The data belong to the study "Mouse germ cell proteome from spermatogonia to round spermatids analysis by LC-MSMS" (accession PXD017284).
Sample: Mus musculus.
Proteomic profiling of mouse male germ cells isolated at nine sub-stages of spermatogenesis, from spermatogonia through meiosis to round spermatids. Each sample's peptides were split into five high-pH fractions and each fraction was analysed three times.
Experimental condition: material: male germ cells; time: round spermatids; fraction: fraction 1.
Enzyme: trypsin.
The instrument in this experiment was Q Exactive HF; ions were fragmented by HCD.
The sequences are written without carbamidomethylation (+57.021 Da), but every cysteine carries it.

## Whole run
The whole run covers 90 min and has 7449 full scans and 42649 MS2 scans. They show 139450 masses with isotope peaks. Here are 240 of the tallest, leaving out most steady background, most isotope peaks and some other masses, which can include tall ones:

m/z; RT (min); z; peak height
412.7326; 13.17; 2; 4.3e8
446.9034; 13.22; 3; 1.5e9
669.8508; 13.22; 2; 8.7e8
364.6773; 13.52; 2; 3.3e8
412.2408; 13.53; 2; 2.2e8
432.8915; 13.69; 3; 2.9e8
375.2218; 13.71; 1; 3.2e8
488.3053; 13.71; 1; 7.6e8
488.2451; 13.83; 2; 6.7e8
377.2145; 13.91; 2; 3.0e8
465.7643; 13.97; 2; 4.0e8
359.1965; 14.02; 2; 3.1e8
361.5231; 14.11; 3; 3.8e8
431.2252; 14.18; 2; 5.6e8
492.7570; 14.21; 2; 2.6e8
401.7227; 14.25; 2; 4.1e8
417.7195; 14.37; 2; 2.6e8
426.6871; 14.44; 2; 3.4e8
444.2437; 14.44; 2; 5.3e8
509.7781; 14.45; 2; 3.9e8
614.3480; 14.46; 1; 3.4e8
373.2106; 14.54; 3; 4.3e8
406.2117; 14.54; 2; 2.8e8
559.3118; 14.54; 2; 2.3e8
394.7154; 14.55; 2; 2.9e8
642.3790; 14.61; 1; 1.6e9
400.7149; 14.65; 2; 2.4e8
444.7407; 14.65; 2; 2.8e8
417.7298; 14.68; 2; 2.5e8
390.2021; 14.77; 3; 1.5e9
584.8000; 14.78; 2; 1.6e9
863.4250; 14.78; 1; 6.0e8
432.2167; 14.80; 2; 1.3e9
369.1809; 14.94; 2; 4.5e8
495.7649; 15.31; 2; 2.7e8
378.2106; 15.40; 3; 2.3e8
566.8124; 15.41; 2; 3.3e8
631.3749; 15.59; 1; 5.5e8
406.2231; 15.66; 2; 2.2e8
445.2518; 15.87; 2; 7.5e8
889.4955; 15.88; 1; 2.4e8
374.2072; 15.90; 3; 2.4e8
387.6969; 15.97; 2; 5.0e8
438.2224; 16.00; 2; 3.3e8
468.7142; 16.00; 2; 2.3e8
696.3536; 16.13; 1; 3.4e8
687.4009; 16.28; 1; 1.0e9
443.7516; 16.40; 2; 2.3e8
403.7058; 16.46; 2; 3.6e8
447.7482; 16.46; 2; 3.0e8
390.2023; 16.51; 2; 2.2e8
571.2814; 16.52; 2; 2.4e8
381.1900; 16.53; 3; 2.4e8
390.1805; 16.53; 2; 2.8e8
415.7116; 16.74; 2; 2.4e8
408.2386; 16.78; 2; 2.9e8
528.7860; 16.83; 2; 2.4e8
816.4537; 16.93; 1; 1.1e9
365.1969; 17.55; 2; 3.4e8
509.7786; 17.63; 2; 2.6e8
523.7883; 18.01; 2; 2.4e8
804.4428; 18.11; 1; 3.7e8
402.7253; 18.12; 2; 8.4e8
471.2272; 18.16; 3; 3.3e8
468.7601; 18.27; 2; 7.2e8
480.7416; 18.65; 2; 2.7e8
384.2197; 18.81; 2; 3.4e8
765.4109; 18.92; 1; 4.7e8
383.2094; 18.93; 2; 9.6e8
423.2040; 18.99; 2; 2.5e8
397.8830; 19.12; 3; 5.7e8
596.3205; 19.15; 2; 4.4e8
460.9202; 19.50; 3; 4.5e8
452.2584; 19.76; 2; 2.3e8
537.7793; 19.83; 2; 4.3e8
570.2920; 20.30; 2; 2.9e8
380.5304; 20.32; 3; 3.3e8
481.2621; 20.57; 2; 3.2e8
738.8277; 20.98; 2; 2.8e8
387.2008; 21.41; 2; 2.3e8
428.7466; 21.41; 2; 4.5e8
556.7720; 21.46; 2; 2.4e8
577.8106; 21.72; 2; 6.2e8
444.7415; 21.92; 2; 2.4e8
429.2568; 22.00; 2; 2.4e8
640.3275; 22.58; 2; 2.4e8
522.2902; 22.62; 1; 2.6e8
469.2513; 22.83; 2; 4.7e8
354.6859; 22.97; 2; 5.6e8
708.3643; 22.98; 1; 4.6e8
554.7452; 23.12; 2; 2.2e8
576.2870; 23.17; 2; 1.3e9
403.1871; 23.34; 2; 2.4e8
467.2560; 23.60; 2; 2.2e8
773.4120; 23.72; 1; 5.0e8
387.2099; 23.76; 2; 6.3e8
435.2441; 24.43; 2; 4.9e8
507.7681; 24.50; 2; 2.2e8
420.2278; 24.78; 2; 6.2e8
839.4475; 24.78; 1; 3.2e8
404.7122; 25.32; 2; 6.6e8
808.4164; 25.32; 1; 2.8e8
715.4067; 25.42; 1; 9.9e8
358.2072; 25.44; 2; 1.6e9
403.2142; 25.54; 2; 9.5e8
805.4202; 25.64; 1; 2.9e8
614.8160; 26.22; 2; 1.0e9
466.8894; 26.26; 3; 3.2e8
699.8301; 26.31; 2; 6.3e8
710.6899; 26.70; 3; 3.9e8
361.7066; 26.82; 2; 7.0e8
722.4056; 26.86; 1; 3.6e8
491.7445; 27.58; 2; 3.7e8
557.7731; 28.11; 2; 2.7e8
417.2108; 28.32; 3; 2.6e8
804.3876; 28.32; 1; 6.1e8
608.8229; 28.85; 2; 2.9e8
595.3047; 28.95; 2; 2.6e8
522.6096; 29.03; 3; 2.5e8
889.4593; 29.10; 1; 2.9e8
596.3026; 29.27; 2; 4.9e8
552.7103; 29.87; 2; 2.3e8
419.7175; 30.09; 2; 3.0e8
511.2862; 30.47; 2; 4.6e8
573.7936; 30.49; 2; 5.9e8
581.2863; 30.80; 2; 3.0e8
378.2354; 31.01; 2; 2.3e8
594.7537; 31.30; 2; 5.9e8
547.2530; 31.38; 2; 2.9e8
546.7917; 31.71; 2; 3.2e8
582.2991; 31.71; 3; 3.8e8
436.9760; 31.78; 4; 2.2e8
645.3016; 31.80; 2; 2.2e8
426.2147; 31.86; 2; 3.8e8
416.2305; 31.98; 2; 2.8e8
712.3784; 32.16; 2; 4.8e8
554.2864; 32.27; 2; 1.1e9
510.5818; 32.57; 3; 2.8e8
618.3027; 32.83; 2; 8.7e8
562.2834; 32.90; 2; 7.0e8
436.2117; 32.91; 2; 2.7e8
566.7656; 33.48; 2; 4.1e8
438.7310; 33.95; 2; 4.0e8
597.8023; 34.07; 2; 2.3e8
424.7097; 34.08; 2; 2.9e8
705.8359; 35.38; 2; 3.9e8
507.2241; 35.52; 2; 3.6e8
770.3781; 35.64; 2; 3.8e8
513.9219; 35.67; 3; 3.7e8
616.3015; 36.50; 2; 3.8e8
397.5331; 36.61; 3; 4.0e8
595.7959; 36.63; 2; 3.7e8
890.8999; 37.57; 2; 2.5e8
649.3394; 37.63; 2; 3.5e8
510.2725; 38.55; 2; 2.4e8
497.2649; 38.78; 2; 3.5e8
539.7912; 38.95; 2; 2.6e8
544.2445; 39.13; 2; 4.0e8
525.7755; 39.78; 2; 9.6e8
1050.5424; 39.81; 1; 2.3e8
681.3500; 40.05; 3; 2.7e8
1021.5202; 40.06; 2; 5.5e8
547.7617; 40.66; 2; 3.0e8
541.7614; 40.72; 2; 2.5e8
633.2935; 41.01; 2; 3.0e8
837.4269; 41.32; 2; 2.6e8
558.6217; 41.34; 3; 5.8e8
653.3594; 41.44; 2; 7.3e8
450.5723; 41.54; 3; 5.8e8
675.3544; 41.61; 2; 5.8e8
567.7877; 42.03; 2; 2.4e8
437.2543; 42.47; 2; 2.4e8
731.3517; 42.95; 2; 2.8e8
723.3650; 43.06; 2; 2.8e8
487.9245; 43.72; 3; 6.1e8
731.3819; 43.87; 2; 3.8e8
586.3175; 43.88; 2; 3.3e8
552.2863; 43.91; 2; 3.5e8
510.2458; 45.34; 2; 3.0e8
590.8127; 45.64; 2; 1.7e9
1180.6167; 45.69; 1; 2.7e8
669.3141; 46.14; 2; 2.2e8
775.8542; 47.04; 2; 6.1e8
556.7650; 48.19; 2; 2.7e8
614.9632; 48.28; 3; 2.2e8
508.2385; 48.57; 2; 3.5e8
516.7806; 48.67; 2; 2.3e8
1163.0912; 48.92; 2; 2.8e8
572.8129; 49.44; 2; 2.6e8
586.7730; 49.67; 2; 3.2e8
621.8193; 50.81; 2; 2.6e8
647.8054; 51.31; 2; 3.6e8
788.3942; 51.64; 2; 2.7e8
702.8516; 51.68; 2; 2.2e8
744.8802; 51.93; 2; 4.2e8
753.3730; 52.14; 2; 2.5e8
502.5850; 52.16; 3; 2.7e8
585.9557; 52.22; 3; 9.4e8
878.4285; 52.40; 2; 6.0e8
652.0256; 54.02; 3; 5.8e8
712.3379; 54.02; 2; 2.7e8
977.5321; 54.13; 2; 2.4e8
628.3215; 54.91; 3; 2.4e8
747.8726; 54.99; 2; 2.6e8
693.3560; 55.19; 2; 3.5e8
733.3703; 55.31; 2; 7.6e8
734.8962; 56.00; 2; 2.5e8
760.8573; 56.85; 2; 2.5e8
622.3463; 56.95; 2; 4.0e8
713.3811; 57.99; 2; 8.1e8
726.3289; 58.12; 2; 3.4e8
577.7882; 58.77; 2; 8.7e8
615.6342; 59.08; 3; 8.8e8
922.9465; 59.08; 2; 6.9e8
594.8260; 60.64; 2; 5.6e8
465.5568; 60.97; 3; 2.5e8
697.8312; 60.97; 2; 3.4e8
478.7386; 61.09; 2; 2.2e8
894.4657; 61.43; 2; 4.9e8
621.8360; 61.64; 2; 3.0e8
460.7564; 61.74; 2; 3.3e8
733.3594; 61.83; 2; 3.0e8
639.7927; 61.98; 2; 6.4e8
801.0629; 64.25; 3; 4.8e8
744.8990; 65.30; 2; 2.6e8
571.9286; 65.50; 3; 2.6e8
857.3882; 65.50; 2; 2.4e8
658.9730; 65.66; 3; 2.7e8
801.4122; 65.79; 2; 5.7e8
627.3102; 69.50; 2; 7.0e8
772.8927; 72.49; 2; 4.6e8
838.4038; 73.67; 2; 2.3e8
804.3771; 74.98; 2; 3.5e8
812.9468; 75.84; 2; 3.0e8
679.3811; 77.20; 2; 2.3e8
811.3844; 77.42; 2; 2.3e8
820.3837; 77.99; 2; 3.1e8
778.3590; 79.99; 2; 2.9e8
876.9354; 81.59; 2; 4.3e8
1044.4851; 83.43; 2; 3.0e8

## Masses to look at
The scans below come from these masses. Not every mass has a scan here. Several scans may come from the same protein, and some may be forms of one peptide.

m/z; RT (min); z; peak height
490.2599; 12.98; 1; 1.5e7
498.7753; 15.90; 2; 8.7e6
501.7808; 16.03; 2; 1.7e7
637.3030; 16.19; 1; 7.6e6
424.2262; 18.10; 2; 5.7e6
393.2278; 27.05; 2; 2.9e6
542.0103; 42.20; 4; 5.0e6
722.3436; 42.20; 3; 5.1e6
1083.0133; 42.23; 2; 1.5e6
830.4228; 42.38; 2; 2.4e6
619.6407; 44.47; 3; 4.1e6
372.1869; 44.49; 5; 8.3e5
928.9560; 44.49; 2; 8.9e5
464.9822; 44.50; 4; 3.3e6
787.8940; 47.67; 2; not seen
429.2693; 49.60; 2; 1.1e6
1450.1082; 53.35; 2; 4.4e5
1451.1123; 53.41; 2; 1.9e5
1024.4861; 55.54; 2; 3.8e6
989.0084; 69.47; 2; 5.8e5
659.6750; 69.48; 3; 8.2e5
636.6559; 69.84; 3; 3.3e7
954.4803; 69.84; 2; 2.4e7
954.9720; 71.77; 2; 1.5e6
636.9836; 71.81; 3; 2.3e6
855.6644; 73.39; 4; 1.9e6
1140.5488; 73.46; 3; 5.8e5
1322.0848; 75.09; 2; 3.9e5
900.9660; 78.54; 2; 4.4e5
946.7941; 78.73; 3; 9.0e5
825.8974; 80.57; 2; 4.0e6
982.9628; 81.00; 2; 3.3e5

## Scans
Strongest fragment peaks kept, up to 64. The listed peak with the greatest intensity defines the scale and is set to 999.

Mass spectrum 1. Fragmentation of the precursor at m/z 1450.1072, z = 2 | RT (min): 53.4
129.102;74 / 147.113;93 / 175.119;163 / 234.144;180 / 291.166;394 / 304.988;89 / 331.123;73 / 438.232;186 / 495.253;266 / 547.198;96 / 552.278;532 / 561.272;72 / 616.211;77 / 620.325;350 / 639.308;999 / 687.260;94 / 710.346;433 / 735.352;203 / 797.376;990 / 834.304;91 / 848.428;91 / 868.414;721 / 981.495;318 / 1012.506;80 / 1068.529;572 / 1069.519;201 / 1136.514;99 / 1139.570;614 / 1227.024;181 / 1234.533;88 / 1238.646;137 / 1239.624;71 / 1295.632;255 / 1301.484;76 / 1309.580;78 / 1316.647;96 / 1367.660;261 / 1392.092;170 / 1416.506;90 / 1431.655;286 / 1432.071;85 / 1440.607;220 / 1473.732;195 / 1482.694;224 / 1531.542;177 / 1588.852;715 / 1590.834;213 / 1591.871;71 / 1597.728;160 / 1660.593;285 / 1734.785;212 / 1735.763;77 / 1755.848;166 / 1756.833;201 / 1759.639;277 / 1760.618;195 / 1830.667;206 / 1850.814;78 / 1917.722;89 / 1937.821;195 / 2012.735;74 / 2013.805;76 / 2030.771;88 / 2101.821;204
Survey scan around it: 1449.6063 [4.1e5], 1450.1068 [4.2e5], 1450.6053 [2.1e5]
Peaks accounted for:
| m/z | ion |
|---|---|
| 129.10 | y1-H2O |
| 147.11 | y1 |
| 234.14 | y2 |
| 291.17 | y3 |
| 331.12 | b3 |
| 438.23 | y4 |
| 495.25 | y5 |
| 547.20 | b5 |
| 552.28 | y6 |
| 616.21 | b6-H2O |
| 639.31 | y7 |
| 687.26 | b7-H2O |
| 710.35 | y8 |
| 797.38 | y9 |
| 834.30 | b8 |
| 868.41 | y10 |
| 981.50 | y11 |
| 1068.53 | y12 |
| 1139.57 | y13 |
| 1227.02 | y25^2+ |
| 1238.65 | y14 |
| 1301.48 | b12 |
| 1367.66 | y15 |
| 1392.09 | y28^2+ |
| 1416.51 | b13 |
| 1440.61 | precursor-H2O^2+ |
| 1482.69 | y16 |
| 1531.54 | b14 |
| 1597.73 | y17 |
| 1660.59 | b15 |
| 1734.79 | y18 |
| 1759.64 | b16 |
| 1830.67 | b17 |
| 1917.72 | b18 |
| 2030.77 | b19 |
| 2101.82 | b20 |
Ranking: {"DSQDTSAEQSDHDDEVASLASASGGFGSK selected as M+1": "confident"}

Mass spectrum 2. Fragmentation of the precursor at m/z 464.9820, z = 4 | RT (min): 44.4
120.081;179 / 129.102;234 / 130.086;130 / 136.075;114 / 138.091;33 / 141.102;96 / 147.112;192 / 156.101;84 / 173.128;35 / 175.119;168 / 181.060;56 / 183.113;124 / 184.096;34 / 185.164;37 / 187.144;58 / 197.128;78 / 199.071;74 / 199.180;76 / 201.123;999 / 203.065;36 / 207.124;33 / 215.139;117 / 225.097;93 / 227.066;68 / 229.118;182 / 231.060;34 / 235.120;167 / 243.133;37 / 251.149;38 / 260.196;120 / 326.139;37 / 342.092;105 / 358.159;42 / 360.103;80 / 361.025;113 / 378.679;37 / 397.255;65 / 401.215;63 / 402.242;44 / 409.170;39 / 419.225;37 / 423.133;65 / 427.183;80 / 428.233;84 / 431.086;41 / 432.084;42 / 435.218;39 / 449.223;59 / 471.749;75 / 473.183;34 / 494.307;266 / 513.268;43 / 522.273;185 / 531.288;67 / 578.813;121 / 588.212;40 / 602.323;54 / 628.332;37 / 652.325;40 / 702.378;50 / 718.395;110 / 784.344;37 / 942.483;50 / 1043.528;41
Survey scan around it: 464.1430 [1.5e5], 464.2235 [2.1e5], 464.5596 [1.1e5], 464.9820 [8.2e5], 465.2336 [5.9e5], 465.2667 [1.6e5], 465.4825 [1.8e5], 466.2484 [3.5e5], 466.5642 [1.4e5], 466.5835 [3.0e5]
Peaks accounted for:
| m/z | ion |
|---|---|
| 129.10 | y1-H2O |
| 130.09 | y1-NH3 |
| 147.11 | y1 |
| 187.14 | int. IT-CO |
| 197.13 | int. IT-H2O |
| 201.12 | a2 |
| 203.07 | int. DD-CO |
| 207.12 | int. HP-CO |
| 215.14 | int. IT |
| 225.10 | int. SH |
| 229.12 | b2 |
| 231.06 | int. DD |
| 235.12 | int. HP |
| 243.13 | int. LE |
| 251.15 | int. HI |
| 260.20 | y2 |
| 342.09 | int. EDD-H2O |
| 358.16 | b3 |
| 360.10 | int. EDD |
| 397.26 | y3 |
| 419.23 | y7-H2O^2+ |
| 428.23 | y7^2+ |
| 471.75 | y8^2+ |
| 473.18 | b4 |
| 494.31 | y4 |
| 513.27 | y9-H2O^2+ |
| 522.27 | y9^2+ |
| 578.81 | y10^2+ |
| 588.21 | b5 |
| 718.40 | y6 |
| 942.48 | y8 |
| 1043.53 | y9 |
Ranking: {"DLEDDIITSHSHPHIK": "confident"}

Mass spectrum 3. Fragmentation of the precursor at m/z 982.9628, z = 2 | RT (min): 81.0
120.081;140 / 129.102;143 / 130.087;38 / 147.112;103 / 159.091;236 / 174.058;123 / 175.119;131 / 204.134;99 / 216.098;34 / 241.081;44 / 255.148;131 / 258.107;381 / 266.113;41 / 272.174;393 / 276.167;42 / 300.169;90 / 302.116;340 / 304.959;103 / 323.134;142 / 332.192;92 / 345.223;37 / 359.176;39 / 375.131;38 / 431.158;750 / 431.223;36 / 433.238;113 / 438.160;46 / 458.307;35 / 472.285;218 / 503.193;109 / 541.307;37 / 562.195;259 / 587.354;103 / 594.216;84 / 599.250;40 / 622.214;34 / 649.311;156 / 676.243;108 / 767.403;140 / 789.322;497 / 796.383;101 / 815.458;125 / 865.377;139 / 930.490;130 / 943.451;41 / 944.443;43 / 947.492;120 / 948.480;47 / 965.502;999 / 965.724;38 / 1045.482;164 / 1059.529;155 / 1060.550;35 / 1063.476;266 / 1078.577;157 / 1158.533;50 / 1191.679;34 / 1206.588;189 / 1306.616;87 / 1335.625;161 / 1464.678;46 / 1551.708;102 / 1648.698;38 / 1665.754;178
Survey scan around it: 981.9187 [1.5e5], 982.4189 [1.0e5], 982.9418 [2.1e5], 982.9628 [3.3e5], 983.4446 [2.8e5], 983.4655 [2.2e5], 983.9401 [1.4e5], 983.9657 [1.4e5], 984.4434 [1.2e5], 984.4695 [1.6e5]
Peaks accounted for:
| m/z | ion |
|---|---|
| 120.08 | imm(F) |
| 159.09 | imm(W) |
| 175.12 | y1 |
| 272.17 | a2 |
| 300.17 | b2 |
| 345.22 | y3 |
| 458.31 | y4 |
| 587.35 | y5 |
| 815.46 | y7 |
| 930.49 | y8 |
| 1059.53 | y9 |
| 1206.59 | y10 |
| 1335.63 | y11 |
| 1464.68 | y12 |
| 1551.71 | y13 |
| 1665.75 | y14 |
Ranking: {"WINSEEFEDLDEIVAR": "confident"}

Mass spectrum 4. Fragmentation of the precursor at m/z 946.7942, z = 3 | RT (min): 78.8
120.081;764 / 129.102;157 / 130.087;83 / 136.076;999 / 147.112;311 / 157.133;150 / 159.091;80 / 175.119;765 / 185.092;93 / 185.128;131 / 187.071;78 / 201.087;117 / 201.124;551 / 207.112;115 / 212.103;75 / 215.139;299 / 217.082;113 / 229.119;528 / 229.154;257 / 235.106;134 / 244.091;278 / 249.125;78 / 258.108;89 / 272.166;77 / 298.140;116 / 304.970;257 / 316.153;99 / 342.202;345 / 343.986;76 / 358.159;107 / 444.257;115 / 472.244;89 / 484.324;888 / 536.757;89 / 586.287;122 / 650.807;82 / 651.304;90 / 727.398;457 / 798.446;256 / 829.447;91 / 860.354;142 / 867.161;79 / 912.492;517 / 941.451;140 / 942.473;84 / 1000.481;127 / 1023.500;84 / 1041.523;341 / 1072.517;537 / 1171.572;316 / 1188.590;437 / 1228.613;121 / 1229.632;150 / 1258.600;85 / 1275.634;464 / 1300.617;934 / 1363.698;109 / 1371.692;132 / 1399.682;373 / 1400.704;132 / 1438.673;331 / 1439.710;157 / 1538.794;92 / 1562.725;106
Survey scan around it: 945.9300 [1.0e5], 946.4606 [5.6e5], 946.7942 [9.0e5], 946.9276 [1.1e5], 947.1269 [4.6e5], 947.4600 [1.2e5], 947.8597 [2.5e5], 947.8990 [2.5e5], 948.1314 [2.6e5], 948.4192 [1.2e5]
Peaks accounted for:
| m/z | ion |
|---|---|
| 120.08 | imm(F) |
| 136.08 | imm(Y) |
| 175.12 | y1 |
| 201.12 | a2 |
| 207.11 | int. SF-CO |
| 229.12 | b2 |
| 235.11 | int. SF |
| 244.09 | int. EN |
| 342.20 | b3 |
| 484.32 | y4 |
| 536.76 | b10^2+ |
| 586.29 | b11^2+ |
| 650.81 | b12^2+ |
| 651.30 | b12^2+ iso1 |
| 727.40 | y6 |
| 798.45 | y7 |
| 912.49 | y8 |
| 941.45 | b9 |
| 1041.52 | y9 |
| 1072.52 | b10 |
| 1171.57 | b11 |
| 1188.59 | y10 |
| 1258.60 | y11-NH3 |
| 1275.63 | y11 |
| 1300.62 | b12 |
| 1371.69 | a13 |
| 1399.68 | b13 |
| 1438.67 | y12 |
| 1562.73 | b14 |
Ranking: {"DLLVGRDDGMVEVYSFENANEPVLR selected as M+1": "confident"}

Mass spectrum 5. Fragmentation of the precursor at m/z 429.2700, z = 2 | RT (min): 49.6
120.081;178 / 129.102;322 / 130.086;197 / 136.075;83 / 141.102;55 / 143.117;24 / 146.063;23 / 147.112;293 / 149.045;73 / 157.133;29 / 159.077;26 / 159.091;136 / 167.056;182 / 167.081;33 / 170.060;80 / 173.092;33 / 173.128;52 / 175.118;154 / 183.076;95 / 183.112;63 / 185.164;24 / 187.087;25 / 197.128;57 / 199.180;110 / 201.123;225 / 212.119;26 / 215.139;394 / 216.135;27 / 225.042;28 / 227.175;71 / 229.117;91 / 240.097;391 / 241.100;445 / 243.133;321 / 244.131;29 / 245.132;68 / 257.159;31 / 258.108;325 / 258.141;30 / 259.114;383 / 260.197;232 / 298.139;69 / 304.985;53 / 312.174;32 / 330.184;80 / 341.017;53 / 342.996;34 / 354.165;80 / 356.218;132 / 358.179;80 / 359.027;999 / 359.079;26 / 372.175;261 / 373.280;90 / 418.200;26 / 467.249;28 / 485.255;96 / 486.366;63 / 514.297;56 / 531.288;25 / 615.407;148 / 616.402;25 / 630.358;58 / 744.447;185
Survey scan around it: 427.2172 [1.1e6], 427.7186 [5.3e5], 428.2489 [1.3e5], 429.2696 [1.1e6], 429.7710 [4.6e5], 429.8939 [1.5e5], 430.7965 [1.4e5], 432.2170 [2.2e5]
Peaks accounted for:
| m/z | ion |
|---|---|
| 129.10 | y1-H2O |
| 130.09 | y1-NH3 |
| 147.11 | y1 |
| 215.14 | a2 |
| 243.13 | b2 |
| 260.20 | y2 |
| 354.17 | b3-H2O |
| 356.22 | int. ELL |
| 372.18 | b3 |
| 373.28 | y3 |
| 467.25 | b4-H2O |
| 485.26 | b4 |
| 486.37 | y4 |
| 615.41 | y5 |
| 744.45 | y6 |
Ranking: {"LEELLIK": "possible", "LEEILIK": "possible"}
The I/L forms fit the peaks equally well.

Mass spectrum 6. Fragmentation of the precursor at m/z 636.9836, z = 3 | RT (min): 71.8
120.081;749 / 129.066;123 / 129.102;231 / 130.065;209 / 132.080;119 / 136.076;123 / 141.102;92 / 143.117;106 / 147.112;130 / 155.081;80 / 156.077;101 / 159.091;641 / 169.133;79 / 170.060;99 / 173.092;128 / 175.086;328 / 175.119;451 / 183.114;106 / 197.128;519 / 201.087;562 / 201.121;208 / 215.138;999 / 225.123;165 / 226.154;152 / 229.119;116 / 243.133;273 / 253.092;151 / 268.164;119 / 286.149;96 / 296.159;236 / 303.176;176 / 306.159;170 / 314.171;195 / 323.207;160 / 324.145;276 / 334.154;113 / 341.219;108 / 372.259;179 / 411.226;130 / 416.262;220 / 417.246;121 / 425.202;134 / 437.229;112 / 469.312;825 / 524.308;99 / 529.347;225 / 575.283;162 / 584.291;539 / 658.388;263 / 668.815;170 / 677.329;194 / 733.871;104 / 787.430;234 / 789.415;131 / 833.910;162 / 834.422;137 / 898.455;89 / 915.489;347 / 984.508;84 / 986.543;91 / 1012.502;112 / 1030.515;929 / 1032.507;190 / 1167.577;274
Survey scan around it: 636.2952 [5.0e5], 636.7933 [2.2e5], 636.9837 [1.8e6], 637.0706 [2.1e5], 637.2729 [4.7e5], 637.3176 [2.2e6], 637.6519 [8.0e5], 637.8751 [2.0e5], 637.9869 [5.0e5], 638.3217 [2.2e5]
Peaks accounted for:
| m/z | ion |
|---|---|
| 159.09 | imm(W) |
| 173.09 | int. AE-CO |
| 175.12 | y1 |
| 201.09 | int. AE |
| 215.14 | a2 |
| 225.12 | b2-H2O |
| 243.13 | b2 |
| 253.09 | int. HN[+0.9840] |
| 286.15 | y2-NH3 |
| 296.16 | b3-H2O |
| 303.18 | y2 |
| 314.17 | b3 |
| 324.15 | int. WH |
| 416.26 | y3 |
| 425.20 | b4-H2O |
| 437.23 | int. LWH |
| 529.35 | y4 |
| 575.28 | y9-H2O^2+ |
| 584.29 | y9^2+ |
| 658.39 | y5 |
| 668.82 | y10-NH3^2+ |
| 677.33 | y10^2+ |
| 733.87 | y11^2+ |
| 787.43 | y6 |
| 833.91 | y13^2+ |
| 898.46 | y7-NH3 |
| 915.49 | y7 |
| 1012.50 | y8-H2O |
| 1030.52 | y8 |
| 1167.58 | y9 |
Ranking: {"ELAELWHN[+0.9840]QEELLQR": "confident"}

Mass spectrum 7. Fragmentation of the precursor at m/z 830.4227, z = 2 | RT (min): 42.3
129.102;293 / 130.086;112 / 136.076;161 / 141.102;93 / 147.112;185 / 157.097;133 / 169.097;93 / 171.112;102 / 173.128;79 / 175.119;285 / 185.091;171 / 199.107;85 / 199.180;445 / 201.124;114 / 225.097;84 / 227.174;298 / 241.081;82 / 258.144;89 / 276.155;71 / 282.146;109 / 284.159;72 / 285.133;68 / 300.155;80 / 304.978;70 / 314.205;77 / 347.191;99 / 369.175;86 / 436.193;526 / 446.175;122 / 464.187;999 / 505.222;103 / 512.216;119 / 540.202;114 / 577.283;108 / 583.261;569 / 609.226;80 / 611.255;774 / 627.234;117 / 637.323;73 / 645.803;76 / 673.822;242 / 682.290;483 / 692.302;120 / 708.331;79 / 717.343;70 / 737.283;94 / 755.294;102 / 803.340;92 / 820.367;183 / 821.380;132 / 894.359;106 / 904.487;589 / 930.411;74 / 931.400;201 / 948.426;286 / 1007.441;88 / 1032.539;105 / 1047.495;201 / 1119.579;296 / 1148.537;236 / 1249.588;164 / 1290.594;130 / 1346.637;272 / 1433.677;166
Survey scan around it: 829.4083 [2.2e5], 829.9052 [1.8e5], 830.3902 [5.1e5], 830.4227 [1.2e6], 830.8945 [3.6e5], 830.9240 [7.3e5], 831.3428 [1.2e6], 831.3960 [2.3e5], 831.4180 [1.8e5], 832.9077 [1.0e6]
Peaks accounted for:
| m/z | ion |
|---|---|
| 129.10 | y1-H2O |
| 130.09 | y1-NH3 |
| 147.11 | y1 |
| 199.18 | a2 |
| 227.17 | b2 |
| 258.14 | y2-H2O |
| 276.16 | y2 |
| 282.15 | int. PTT-H2O |
| 300.16 | int. PTT |
| 314.21 | b3 |
| 347.19 | y3 |
| 577.28 | y5 |
| 673.82 | y12^2+ |
| 692.30 | y6 |
| 708.33 | y13-H2O^2+ |
| 717.34 | y13^2+ |
| 803.34 | y7-NH3 |
| 820.37 | y7 |
| 930.41 | y8-H2O |
| 931.40 | y8-NH3 |
| 948.43 | y8 |
| 1047.50 | y9 |
| 1148.54 | y10 |
| 1249.59 | y11 |
| 1346.64 | y12 |
| 1433.68 | y13 |
Ranking: {"LLSPTTVQQDTEAEK": "confident"}

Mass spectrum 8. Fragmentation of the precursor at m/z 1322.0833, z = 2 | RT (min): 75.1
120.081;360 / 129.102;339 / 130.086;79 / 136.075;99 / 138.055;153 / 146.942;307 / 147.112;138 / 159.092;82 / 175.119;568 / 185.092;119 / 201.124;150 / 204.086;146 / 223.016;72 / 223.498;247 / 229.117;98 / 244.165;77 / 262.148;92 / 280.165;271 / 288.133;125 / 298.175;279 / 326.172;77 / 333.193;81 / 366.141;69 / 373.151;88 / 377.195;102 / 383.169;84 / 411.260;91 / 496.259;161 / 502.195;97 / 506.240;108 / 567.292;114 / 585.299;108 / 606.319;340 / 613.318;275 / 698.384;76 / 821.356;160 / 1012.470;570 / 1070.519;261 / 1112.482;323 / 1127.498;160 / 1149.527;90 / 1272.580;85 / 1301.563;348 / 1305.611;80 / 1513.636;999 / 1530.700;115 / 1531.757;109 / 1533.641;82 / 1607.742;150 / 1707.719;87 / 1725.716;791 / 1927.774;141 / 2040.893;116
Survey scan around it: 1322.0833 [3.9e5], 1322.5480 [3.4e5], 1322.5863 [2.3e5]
Peaks accounted for:
| m/z | ion |
|---|---|
| 120.08 | imm(F) |
| 175.12 | y1 |
| 185.09 | int. PS |
| 201.12 | int. SI |
| 262.15 | y2 |
| 280.17 | int. PSI-H2O |
| 288.13 | b3-H2O |
| 298.18 | int. PSI |
| 333.19 | y3 |
| 411.26 | int. PSIL |
| 585.30 | b6-H2O |
| 606.32 | y6 |
| 613.32 | int. PSILSD |
| 698.38 | b7-H2O |
| 1012.47 | y10 |
| 1112.48 | y22-NH3^2+ |
| 1127.50 | y11 |
| 1301.56 | y13 |
| 1513.64 | y15 |
| 1707.72 | y17-H2O |
| 1725.72 | y17 |
| 1927.77 | y19 |
| 2040.89 | y20 |
Ranking: {"ASFPSILSDPDPDSSN[+0.9840]SGFDSSVASR": "probable"}

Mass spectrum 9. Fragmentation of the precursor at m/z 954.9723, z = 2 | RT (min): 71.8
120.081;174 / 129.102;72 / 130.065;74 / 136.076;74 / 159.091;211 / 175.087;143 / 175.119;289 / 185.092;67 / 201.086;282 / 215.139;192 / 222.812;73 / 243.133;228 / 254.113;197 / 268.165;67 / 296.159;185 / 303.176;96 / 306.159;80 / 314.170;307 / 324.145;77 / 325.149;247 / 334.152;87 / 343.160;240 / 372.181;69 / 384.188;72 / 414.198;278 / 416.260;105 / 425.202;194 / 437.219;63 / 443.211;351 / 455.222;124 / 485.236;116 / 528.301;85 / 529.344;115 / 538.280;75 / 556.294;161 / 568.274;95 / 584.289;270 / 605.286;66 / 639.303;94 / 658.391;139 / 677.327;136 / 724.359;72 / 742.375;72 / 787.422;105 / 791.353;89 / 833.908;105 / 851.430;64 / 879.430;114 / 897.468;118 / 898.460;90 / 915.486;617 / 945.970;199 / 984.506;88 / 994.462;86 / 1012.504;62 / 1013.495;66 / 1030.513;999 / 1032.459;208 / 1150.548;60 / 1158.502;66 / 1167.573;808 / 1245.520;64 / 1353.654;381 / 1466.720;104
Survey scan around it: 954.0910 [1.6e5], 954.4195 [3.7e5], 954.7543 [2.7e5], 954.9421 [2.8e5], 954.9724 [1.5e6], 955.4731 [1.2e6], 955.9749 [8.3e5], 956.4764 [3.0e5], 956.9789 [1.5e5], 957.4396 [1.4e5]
Same neutral mass as scan 6, at another charge and at about the same time. The peaks in common include that scan's y5, y6, y7, y8, y9, y9^2+, y10^2+ and y13^2+.
Peaks accounted for:
| m/z | ion |
|---|---|
| 159.09 | imm(W) |
| 175.12 | y1 |
| 201.09 | int. AE |
| 215.14 | a2 |
| 243.13 | b2 |
| 296.16 | b3-H2O |
| 303.18 | y2 |
| 314.17 | b3 |
| 324.15 | int. WH |
| 416.26 | y3 |
| 425.20 | b4-H2O |
| 443.21 | b4 |
| 528.30 | a5 |
| 529.34 | y4 |
| 538.28 | b5-H2O |
| 556.29 | b5 |
| 584.29 | y9^2+ |
| 658.39 | y5 |
| 677.33 | y10^2+ |
| 724.36 | b6-H2O |
| 742.38 | b6 |
| 787.42 | y6 |
| 833.91 | y13^2+ |
| 879.43 | b7 |
| 897.47 | y7-H2O |
| 898.46 | y7-NH3 |
| 915.49 | y7 |
| 945.97 | precursor-H2O^2+ |
| 994.46 | b8 |
| 1012.50 | y8-H2O |
| 1013.50 | y8-NH3 |
| 1030.51 | y8 |
| 1150.55 | y9-NH3 |
| 1167.57 | y9 |
| 1353.65 | y10 |
| 1466.72 | y11 |
Ranking: {"ELAELWHN[+0.9840]QEELLQR": "confident"}

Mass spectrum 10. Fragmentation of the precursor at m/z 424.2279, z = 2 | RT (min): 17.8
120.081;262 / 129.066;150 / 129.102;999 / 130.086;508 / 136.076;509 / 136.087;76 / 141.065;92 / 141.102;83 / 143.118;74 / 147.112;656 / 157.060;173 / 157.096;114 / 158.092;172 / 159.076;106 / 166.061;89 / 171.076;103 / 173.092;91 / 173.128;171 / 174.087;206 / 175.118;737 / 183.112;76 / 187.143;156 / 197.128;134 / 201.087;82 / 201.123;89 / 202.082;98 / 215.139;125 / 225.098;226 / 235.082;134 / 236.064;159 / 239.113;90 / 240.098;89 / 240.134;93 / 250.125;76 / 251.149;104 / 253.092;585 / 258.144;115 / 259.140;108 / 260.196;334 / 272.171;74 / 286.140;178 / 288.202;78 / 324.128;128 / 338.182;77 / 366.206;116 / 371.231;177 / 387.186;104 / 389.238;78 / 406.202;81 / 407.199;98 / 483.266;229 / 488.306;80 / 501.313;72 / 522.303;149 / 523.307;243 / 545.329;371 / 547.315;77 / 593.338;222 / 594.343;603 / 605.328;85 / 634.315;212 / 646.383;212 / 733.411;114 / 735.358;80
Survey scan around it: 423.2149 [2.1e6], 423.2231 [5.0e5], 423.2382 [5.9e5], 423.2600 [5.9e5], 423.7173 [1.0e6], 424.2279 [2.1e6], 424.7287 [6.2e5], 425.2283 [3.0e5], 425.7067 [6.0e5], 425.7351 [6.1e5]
Peaks accounted for:
| m/z | ion |
|---|---|
| 129.10 | y1-H2O |
| 130.09 | y1-NH3 |
| 147.11 | y1 |
| 174.09 | a2 |
| 202.08 | b2 |
| 240.13 | int. TGV-H2O |
| 258.14 | int. TGV |
| 260.20 | y2 |
| 286.14 | int. GVE |
| 371.23 | y3-H2O |
| 387.19 | int. TGVE |
| 389.24 | y3 |
| 488.31 | y4 |
| 545.33 | y5 |
| 733.41 | y7 |
Ranking: {"NSTGVEIK": "confident"}

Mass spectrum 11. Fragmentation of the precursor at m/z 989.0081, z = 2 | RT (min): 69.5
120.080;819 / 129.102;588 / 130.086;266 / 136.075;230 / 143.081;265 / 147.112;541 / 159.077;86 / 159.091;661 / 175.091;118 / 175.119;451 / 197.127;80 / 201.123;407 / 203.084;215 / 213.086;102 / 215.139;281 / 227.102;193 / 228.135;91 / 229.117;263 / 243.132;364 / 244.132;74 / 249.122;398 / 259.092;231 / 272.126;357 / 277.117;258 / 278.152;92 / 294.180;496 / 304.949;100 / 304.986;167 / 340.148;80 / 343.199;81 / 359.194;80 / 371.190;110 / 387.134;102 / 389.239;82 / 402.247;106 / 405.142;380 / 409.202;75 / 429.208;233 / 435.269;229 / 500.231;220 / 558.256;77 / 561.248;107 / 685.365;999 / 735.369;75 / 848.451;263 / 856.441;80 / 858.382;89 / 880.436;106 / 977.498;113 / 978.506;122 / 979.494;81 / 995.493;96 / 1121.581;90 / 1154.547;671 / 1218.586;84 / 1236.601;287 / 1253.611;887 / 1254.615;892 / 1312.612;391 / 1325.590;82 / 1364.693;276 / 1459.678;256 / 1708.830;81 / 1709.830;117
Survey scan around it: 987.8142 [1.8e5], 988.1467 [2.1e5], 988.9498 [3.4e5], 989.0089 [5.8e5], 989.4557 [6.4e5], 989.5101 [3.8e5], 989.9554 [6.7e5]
Peaks accounted for:
| m/z | ion |
|---|---|
| 120.08 | imm(F) |
| 129.10 | y1-H2O |
| 130.09 | y1-NH3 |
| 143.08 | b2 |
| 147.11 | y1 |
| 244.13 | a3 |
| 272.13 | b3 |
| 343.20 | a4 |
| 371.19 | b4 |
| 389.24 | y3 |
| 500.23 | b5 |
| 856.44 | b8 |
| 880.44 | y7 |
| 1121.58 | y9 |
| 1218.59 | y10-H2O |
| 1236.60 | y10 |
| 1364.69 | y11 |
Ranking: {"AAEVEIKDLQSEFQLEK": "confident"}

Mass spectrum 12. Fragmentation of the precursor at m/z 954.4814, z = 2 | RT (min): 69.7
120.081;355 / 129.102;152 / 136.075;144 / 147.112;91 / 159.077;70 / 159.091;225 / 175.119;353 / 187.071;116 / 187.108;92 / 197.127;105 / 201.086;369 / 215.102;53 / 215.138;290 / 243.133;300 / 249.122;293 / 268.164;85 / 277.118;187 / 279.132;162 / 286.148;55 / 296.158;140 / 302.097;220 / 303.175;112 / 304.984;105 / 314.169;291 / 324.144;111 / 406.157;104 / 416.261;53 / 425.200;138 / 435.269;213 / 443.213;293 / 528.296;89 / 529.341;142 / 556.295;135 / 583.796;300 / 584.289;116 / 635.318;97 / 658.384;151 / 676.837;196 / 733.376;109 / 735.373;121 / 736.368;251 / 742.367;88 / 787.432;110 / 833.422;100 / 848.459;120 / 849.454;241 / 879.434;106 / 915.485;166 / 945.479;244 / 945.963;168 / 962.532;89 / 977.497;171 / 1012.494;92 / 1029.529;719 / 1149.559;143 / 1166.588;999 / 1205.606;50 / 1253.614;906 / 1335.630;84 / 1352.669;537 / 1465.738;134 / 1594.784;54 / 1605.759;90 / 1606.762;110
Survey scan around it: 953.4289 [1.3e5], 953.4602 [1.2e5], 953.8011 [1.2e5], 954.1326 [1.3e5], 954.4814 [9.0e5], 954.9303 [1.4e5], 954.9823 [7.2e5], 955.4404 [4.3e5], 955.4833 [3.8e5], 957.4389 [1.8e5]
Relative to scan 6, this peptide measures about 0.98 Da lighter. Shared peaks include scan 6's b3, y1, y2, y3, y4, y5, y6 and y7. Shifted by that mass, divided by the ion's charge: that scan's y8 to 1029.53, y9 to 1166.59, y9^2+ to 583.80, y10^2+ to 676.84, y11^2+ to 733.38.
Peaks accounted for:
| m/z | ion |
|---|---|
| 159.09 | imm(W) |
| 175.12 | y1 |
| 201.09 | int. AE |
| 215.14 | a2 |
| 243.13 | b2 |
| 286.15 | y2-NH3 |
| 296.16 | b3-H2O |
| 303.18 | y2 |
| 314.17 | b3 |
| 324.14 | int. WH |
| 416.26 | y3 |
| 425.20 | b4-H2O |
| 443.21 | b4 |
| 529.34 | y4 |
| 556.30 | b5 |
| 583.80 | y9^2+ |
| 658.38 | y5 |
| 676.84 | y10^2+ |
| 733.38 | y11^2+ |
| 742.37 | b6 |
| 787.43 | y6 |
| 833.42 | y13^2+ |
| 879.43 | b7 |
| 915.49 | y7 |
| 945.48 | precursor-H2O^2+ |
| 945.96 | precursor-NH3^2+ |
| 1012.49 | y8-NH3 |
| 1029.53 | y8 |
| 1149.56 | y9-NH3 |
| 1166.59 | y9 |
| 1335.63 | y10-NH3 |
| 1352.67 | y10 |
| 1465.74 | y11 |
| 1594.78 | y12 |
Ranking: {"ELAELWHNQEELLQR": "confident"}

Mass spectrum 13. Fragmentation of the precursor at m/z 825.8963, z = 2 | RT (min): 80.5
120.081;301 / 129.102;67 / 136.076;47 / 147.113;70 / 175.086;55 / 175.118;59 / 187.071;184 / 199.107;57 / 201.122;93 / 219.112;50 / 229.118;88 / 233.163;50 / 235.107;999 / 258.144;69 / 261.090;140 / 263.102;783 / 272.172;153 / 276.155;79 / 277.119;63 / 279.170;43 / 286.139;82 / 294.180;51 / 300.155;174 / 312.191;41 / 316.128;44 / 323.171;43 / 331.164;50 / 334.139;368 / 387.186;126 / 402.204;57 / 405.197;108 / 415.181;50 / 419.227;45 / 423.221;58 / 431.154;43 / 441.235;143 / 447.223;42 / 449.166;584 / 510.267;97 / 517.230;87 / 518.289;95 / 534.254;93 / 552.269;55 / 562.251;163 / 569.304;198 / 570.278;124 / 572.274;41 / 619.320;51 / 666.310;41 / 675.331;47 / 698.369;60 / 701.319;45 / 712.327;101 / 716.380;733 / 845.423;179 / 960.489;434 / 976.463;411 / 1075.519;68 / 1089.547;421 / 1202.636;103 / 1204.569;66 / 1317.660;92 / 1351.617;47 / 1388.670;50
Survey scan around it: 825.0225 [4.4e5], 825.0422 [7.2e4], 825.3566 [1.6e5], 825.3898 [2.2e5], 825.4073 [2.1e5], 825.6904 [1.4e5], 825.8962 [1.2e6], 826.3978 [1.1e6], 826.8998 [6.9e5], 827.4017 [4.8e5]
Peaks accounted for:
| m/z | ion |
|---|---|
| 120.08 | imm(F) |
| 129.10 | y1-H2O |
| 147.11 | y1 |
| 187.07 | int. AD |
| 199.11 | int. PT |
| 201.12 | int. DI-CO |
| 219.11 | int. FA |
| 229.12 | int. DI |
| 235.11 | a2 |
| 258.14 | y2-H2O |
| 261.09 | int. ME |
| 263.10 | b2 |
| 276.16 | y2 |
| 294.18 | int. PTL-H2O |
| 300.16 | int. ADI |
| 312.19 | int. PTL |
| 316.13 | b3-H2O |
| 334.14 | b3 |
| 387.19 | y3-H2O |
| 405.20 | y3 |
| 431.15 | b4-H2O |
| 441.24 | int. EPTL |
| 447.22 | int. FADI |
| 449.17 | b4 |
| 534.25 | a5 |
| 562.25 | b5 |
| 570.28 | int. PTLEE |
| 675.33 | b6 |
| 698.37 | y6-H2O |
| 716.38 | y6 |
| 845.42 | y7 |
| 976.46 | y8 |
| 1089.55 | y9 |
| 1202.64 | y10 |
| 1317.66 | y11 |
Ranking: {"DFADILMEPTLEEK": "confident"}

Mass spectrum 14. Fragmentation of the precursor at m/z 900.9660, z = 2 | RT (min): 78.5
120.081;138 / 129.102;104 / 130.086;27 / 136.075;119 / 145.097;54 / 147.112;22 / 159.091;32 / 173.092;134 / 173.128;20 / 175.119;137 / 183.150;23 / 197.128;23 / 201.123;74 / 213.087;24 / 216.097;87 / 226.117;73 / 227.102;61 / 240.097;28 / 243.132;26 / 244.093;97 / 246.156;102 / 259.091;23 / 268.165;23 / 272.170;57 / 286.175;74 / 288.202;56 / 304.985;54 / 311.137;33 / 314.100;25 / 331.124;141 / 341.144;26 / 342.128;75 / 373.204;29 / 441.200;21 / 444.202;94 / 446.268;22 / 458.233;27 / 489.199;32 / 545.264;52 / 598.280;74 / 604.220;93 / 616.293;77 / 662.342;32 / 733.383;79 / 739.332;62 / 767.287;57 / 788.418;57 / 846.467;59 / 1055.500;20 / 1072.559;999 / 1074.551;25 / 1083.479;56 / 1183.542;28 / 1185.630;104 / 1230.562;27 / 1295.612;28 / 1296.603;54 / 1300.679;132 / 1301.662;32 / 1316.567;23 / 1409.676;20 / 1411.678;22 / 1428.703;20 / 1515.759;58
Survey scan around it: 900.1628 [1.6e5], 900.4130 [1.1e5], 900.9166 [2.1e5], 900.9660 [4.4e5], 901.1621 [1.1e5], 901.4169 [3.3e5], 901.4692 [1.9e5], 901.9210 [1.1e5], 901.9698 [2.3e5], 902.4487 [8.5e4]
Peaks accounted for:
| m/z | ion |
|---|---|
| 145.10 | a2 |
| 173.09 | b2 |
| 173.13 | int. LS-CO |
| 175.12 | y1 |
| 201.12 | int. LS |
| 216.10 | int. SQ |
| 227.10 | int. PE |
| 243.13 | int. EI |
| 244.09 | int. QD |
| 268.17 | b3-H2O |
| 286.18 | b3 |
| 331.12 | int. SQD |
| 373.20 | b4 |
| 446.27 | y4 |
| 598.28 | b6-H2O |
| 616.29 | b6 |
| 662.34 | y6 |
| 733.38 | y7 |
| 846.47 | y8 |
| 1072.56 | y10 |
| 1185.63 | y11 |
| 1300.68 | y12 |
| 1409.68 | b14-NH3 |
| 1515.76 | y14 |
Ranking: {"TALSQDIPEIASEALSR": "confident"}

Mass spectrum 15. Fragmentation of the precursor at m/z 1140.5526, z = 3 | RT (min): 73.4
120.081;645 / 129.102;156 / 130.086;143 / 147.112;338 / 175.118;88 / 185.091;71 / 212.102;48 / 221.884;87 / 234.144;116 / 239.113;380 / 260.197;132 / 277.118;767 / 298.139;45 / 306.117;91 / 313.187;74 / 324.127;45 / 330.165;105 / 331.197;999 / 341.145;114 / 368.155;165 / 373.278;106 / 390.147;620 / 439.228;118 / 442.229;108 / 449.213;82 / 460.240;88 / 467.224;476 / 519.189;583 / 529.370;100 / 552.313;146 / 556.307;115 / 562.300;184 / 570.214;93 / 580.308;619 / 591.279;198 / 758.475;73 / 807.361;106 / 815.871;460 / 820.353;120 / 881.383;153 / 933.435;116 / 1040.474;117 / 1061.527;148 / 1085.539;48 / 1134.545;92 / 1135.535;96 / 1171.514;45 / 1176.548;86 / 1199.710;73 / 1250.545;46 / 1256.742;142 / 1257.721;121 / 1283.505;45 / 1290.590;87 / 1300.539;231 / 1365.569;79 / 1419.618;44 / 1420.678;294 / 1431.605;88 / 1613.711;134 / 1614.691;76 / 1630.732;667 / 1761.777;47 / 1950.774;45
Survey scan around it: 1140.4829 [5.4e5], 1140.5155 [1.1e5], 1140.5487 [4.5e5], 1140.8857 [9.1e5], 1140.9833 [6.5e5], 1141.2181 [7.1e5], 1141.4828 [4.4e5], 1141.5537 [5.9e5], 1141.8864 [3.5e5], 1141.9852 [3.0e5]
Peaks accounted for:
| m/z | ion |
|---|---|
| 129.10 | y1-H2O |
| 130.09 | y1-NH3 |
| 147.11 | y1 |
| 239.11 | b2 |
| 260.20 | y2 |
| 298.14 | int. PAE |
| 313.19 | int. AGAL |
| 330.17 | int. TEV |
| 368.16 | b3 |
| 373.28 | y3 |
| 439.23 | b8^2+ |
| 449.21 | b4-H2O |
| 467.22 | b4 |
| 529.37 | y5 |
| 552.31 | a5 |
| 562.30 | b5-H2O |
| 580.31 | b5 |
| 758.48 | y8 |
| 1085.54 | y23^2+ |
| 1134.55 | precursor-H2O^3+ |
| 1135.54 | b10 |
| 1199.71 | y13 |
| 1250.55 | b11 |
| 1256.74 | y14 |
| 1365.57 | b12 |
| 1420.68 | y29^2+ |
Ranking: {"HTEVLPAEEEN[+0.9840]DSLGTESSHGAGALESAAGVLIK": "probable"}

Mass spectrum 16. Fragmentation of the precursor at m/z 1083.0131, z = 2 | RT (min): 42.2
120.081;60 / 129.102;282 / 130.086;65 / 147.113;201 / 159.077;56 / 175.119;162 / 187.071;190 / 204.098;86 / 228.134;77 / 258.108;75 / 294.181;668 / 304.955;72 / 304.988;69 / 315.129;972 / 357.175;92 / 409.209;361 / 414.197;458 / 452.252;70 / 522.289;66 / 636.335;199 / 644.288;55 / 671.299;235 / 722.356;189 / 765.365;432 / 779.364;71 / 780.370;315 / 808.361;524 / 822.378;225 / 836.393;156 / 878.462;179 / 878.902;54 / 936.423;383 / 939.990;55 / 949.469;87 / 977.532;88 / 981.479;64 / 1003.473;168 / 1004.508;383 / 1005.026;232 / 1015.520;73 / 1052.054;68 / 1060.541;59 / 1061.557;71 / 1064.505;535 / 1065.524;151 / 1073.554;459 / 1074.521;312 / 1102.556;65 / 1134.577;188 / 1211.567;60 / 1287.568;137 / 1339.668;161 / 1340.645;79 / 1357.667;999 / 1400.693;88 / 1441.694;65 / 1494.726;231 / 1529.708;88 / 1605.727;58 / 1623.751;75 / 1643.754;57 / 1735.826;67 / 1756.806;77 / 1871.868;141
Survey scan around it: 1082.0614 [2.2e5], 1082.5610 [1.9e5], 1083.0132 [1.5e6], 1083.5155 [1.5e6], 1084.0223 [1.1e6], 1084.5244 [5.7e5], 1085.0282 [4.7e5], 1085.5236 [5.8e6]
Peaks accounted for:
| m/z | ion |
|---|---|
| 120.08 | imm(F) |
| 129.10 | y1-H2O |
| 130.09 | y1-NH3 |
| 147.11 | y1 |
| 159.08 | a2 |
| 187.07 | b2 |
| 228.13 | int. QV |
| 258.11 | int. QE |
| 294.18 | y2 |
| 315.13 | b3 |
| 357.18 | int. VQE |
| 409.21 | y3 |
| 414.20 | b4 |
| 522.29 | y4 |
| 636.34 | y5 |
| 644.29 | b12^2+ |
| 671.30 | b6 |
| 765.37 | y6 |
| 808.36 | b7 |
| 822.38 | b15^2+ |
| 878.46 | y7 |
| 878.90 | b16^2+ |
| 936.42 | b17^2+ |
| 981.48 | y17-NH3^2+ |
| 1015.52 | y8 |
| 1074.52 | precursor-NH3^2+ |
| 1102.56 | y9 |
| 1287.57 | b12 |
| 1339.67 | y12-H2O |
| 1340.65 | y12-NH3 |
| 1357.67 | y12 |
| 1494.73 | y13 |
| 1529.71 | b14 |
| 1623.75 | y14 |
| 1643.75 | b15 |
| 1756.81 | b16 |
| 1871.87 | b17 |
Ranking: {"DAQVQEHPSASHLENIDFK": "confident"}

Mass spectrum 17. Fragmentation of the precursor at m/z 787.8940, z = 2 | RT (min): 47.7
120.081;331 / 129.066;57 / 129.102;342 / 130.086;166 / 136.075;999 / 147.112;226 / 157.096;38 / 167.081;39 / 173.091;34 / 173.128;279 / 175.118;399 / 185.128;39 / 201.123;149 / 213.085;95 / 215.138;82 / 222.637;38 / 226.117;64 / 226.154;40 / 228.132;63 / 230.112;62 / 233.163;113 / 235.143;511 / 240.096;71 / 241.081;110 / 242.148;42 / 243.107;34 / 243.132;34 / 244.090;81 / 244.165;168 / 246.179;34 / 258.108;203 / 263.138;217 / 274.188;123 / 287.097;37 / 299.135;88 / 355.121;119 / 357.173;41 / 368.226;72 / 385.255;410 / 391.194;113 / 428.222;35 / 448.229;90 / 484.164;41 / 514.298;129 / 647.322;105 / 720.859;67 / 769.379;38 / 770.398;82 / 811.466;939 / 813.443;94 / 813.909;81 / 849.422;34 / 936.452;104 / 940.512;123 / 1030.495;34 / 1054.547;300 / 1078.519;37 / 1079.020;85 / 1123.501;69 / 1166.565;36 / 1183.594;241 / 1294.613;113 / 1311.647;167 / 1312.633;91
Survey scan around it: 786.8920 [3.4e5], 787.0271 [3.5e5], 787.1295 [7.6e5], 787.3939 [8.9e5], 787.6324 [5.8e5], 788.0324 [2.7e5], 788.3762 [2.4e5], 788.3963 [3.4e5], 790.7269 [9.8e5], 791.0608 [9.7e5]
Peaks accounted for:
| m/z | ion |
|---|---|
| 136.08 | imm(Y) |
| 173.13 | int. SL-CO |
| 175.12 | y1 |
| 201.12 | int. SL |
| 215.14 | int. LE-CO |
| 228.13 | int. VQ |
| 230.11 | int. QE-CO |
| 235.14 | a2 |
| 240.10 | int. QE-H2O |
| 243.13 | int. LE |
| 244.09 | int. EN |
| 258.11 | int. QE |
| 263.14 | b2 |
| 368.23 | y3-NH3 |
| 385.26 | y3 |
| 391.19 | b3 |
| 514.30 | y4 |
| 647.32 | y11-H2O^2+ |
| 811.47 | y7 |
| 940.51 | y8 |
| 1054.55 | y9 |
| 1166.57 | y10-NH3 |
| 1183.59 | y10 |
| 1294.61 | y11-NH3 |
| 1311.65 | y11 |
Ranking: {"YVQENEPSLEPLR selected as M+1": "confident"}

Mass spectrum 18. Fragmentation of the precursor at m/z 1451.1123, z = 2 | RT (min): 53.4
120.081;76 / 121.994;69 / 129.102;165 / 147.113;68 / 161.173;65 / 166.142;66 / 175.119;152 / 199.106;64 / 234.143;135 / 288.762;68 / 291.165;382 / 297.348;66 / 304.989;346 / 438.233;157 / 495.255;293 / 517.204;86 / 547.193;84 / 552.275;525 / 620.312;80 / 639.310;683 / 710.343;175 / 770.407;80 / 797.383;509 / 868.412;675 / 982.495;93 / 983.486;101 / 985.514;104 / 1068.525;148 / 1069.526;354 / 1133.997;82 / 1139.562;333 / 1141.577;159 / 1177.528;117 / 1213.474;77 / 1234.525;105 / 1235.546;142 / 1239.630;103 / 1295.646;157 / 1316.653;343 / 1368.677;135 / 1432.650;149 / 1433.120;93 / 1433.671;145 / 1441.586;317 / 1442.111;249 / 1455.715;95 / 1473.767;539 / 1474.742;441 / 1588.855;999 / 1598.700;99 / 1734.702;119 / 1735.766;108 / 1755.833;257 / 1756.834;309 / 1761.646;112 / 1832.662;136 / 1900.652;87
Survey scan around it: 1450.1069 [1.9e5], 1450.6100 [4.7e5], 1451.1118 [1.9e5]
Peaks accounted for:
| m/z | ion |
|---|---|
| 120.08 | imm(F) |
| 129.10 | y1-H2O |
| 147.11 | y1 |
| 234.14 | y2 |
| 291.17 | y3 |
| 438.23 | y4 |
| 495.26 | y5 |
| 547.19 | b5 |
| 552.28 | y6 |
| 639.31 | y7 |
| 710.34 | y8 |
| 797.38 | y9 |
| 868.41 | y10 |
| 1068.53 | y12 |
| 1069.53 | y12 iso1 |
| 1139.56 | y13 |
Ranking: {"DSQDTSAEQSDHDDEVASLASASGGFGSK selected as M+3": "probable"}

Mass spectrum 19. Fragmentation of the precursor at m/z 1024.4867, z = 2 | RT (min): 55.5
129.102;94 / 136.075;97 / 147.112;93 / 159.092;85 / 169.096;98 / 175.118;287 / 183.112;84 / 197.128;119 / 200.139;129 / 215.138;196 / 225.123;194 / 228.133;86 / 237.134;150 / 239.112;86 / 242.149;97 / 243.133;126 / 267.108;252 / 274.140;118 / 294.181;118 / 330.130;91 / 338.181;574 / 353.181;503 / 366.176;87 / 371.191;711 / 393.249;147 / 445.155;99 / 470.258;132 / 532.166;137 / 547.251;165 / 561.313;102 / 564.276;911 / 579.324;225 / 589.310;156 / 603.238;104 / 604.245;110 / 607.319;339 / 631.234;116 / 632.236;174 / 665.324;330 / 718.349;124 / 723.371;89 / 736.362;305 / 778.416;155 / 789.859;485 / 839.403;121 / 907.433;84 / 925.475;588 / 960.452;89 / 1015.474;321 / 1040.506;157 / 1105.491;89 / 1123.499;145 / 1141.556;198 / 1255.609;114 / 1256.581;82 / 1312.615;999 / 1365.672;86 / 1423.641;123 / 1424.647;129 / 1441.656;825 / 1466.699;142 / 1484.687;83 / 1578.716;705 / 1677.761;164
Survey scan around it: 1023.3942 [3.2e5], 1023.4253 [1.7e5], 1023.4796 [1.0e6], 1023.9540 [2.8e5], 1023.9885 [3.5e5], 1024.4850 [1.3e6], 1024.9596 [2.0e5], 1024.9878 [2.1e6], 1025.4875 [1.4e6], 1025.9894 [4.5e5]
Peaks accounted for:
| m/z | ion |
|---|---|
| 136.08 | imm(Y) |
| 175.12 | y1 |
| 200.14 | int. QV-CO |
| 215.14 | a2 |
| 225.12 | b2-H2O |
| 228.13 | int. QV |
| 237.13 | int. VH |
| 239.11 | int. HE-CO |
| 242.15 | int. LQ |
| 243.13 | b2 |
| 267.11 | int. HE |
| 338.18 | y2 |
| 353.18 | b3-H2O |
| 366.18 | int. VHE |
| 371.19 | b3 |
| 470.26 | b4 |
| 547.25 | y4-NH3 |
| 564.28 | y4 |
| 579.32 | a5 |
| 589.31 | b5-H2O |
| 607.32 | b5 |
| 665.32 | y5 |
| 718.35 | b6-H2O |
| 736.36 | b6 |
| 778.42 | y6 |
| 789.86 | y13^2+ |
| 839.40 | y14^2+ |
| 907.43 | b8 |
| 925.48 | y7 |
| 1015.47 | precursor-H2O^2+ |
| 1040.51 | y8 |
| 1105.49 | b10-H2O |
| 1123.50 | b10 |
| 1141.56 | y9 |
| 1312.62 | y11 |
| 1423.64 | y12-H2O |
| 1424.65 | y12-H2O iso1 |
| 1441.66 | y12 |
| 1466.70 | b13-H2O |
| 1484.69 | b13 |
| 1578.72 | y13 |
Ranking: {"ELQVHEGNTDFLTPEYR": "confident"}

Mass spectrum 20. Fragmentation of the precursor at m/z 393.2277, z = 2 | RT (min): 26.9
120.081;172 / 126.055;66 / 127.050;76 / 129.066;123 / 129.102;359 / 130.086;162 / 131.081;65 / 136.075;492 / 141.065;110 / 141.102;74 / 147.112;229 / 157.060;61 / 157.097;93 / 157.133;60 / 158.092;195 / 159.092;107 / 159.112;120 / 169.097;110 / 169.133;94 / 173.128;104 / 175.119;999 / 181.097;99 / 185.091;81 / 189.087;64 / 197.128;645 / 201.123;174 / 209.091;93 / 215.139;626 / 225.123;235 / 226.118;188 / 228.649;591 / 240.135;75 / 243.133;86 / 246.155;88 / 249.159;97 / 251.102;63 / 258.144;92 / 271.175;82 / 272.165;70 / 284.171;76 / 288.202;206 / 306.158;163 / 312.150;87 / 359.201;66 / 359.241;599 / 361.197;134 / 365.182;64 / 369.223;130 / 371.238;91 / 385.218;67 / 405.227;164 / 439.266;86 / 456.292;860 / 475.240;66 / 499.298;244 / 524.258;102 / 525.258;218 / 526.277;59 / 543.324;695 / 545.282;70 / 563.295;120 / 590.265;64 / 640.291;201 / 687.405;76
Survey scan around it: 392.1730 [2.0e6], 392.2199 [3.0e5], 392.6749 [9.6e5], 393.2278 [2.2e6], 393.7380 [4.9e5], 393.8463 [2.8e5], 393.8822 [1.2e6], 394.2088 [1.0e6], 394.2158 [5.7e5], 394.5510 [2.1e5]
Peaks accounted for:
| m/z | ion |
|---|---|
| 141.10 | int. PA-CO |
| 157.10 | int. SP-CO |
| 158.09 | y1-NH3 |
| 169.10 | int. PA |
| 173.13 | int. LS-CO |
| 175.12 | y1 |
| 185.09 | int. SP |
| 201.12 | int. LS |
| 215.14 | a2 |
| 225.12 | b2-H2O |
| 228.65 | y4^2+ |
| 243.13 | b2 |
| 271.18 | y2-NH3 |
| 272.17 | y5^2+ |
| 288.20 | y2 |
| 359.24 | y3 |
| 439.27 | y4-NH3 |
| 456.29 | y4 |
| 543.32 | y5 |
Ranking: {"ELSPALR": "confident"}

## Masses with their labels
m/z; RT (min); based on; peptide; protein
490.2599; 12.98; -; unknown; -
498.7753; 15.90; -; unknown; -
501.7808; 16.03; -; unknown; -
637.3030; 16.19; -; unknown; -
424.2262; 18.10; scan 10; NSTGVEIK; Cnot11
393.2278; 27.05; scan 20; ELSPALR; Mdn1
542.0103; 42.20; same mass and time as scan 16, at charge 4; DAQVQEHPSASHLENIDFK; Mdn1
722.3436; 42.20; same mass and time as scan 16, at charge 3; DAQVQEHPSASHLENIDFK; Mdn1
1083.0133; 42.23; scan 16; DAQVQEHPSASHLENIDFK; Mdn1
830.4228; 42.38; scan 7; LLSPTTVQQDTEAEK; Kif17
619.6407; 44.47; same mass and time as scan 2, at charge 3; DLEDDIITSHSHPHIK; Mdn1
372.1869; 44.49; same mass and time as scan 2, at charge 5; DLEDDIITSHSHPHIK; Mdn1
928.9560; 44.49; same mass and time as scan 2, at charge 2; DLEDDIITSHSHPHIK; Mdn1
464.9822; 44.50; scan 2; DLEDDIITSHSHPHIK; Mdn1
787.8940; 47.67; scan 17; YVQENEPSLEPLR selected as M+1; Kif17
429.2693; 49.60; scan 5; LEELLIK (I or L uncertain); Supt6h (or a close relative)
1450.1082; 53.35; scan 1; DSQDTSAEQSDHDDEVASLASASGGFGSK selected as M+1; Edc4
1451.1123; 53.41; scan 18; DSQDTSAEQSDHDDEVASLASASGGFGSK selected as M+3; Edc4
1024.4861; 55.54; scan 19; ELQVHEGNTDFLTPEYR; Bbs7
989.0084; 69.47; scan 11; AAEVEIKDLQSEFQLEK; Kif17
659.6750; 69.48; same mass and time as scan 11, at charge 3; AAEVEIKDLQSEFQLEK; Kif17
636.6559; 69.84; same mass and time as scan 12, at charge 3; ELAELWHNQEELLQR; Edc4
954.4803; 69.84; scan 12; ELAELWHNQEELLQR; Edc4
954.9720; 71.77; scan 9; ELAELWHN[+0.9840]QEELLQR; Edc4
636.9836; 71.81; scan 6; ELAELWHN[+0.9840]QEELLQR; Edc4
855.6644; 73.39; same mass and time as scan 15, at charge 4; HTEVLPAEEEN[+0.9840]DSLGTESSHGAGALESAAGVLIK; Edc4
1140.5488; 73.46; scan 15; HTEVLPAEEEN[+0.9840]DSLGTESSHGAGALESAAGVLIK; Edc4
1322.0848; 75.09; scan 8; ASFPSILSDPDPDSSN[+0.9840]SGFDSSVASR; Cnot11
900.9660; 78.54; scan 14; TALSQDIPEIASEALSR; Edc4
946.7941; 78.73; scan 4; DLLVGRDDGMVEVYSFENANEPVLR selected as M+1; Bbs7
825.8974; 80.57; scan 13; DFADILMEPTLEEK; Mdn1
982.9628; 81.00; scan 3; WINSEEFEDLDEIVAR; Supt6h

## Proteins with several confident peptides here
- Scans 1, 6, 9, 12, 14, 15 and 18: 4 peptides of Enhancer of mRNA-decapping protein 4 (Edc4, Q3UJB9). These scans cover residues 474-507, 742-758, 875-903 and 965-979 of its 1406 residues.
- Scans 2, 13, 16 and 20: 4 peptides of Midasin (Mdn1, A2ANY6). These scans cover residues 1526-1532, 3271-3286, 3575-3588 and 4313-4331 of its 5589 residues.
- Scans 3 and 5: 2 peptides of Transcription elongation factor SPT6 (Supt6h, Q62383). These scans cover residues 1399-1414 and 1443-1449 of its 1726 residues. 1 of the peptides could also come from a close relative.
- Scans 4 and 19: 2 peptides of BBSome complex member BBS7 (Bbs7, Q8K2G4). These scans cover residues 256-280 and 631-647 of its 715 residues.
- Scans 7, 11 and 17: 3 peptides of Kinesin-like protein KIF17 (Kif17, Q99PW8). These scans cover residues 392-406, 597-609 and 833-849 of its 1038 residues.
- Scans 8 and 10: 2 peptides of CCR4-NOT transcription complex subunit 11 (Cnot11, Q9CWN7). These scans cover residues 233-258 and 315-322 of its 505 residues.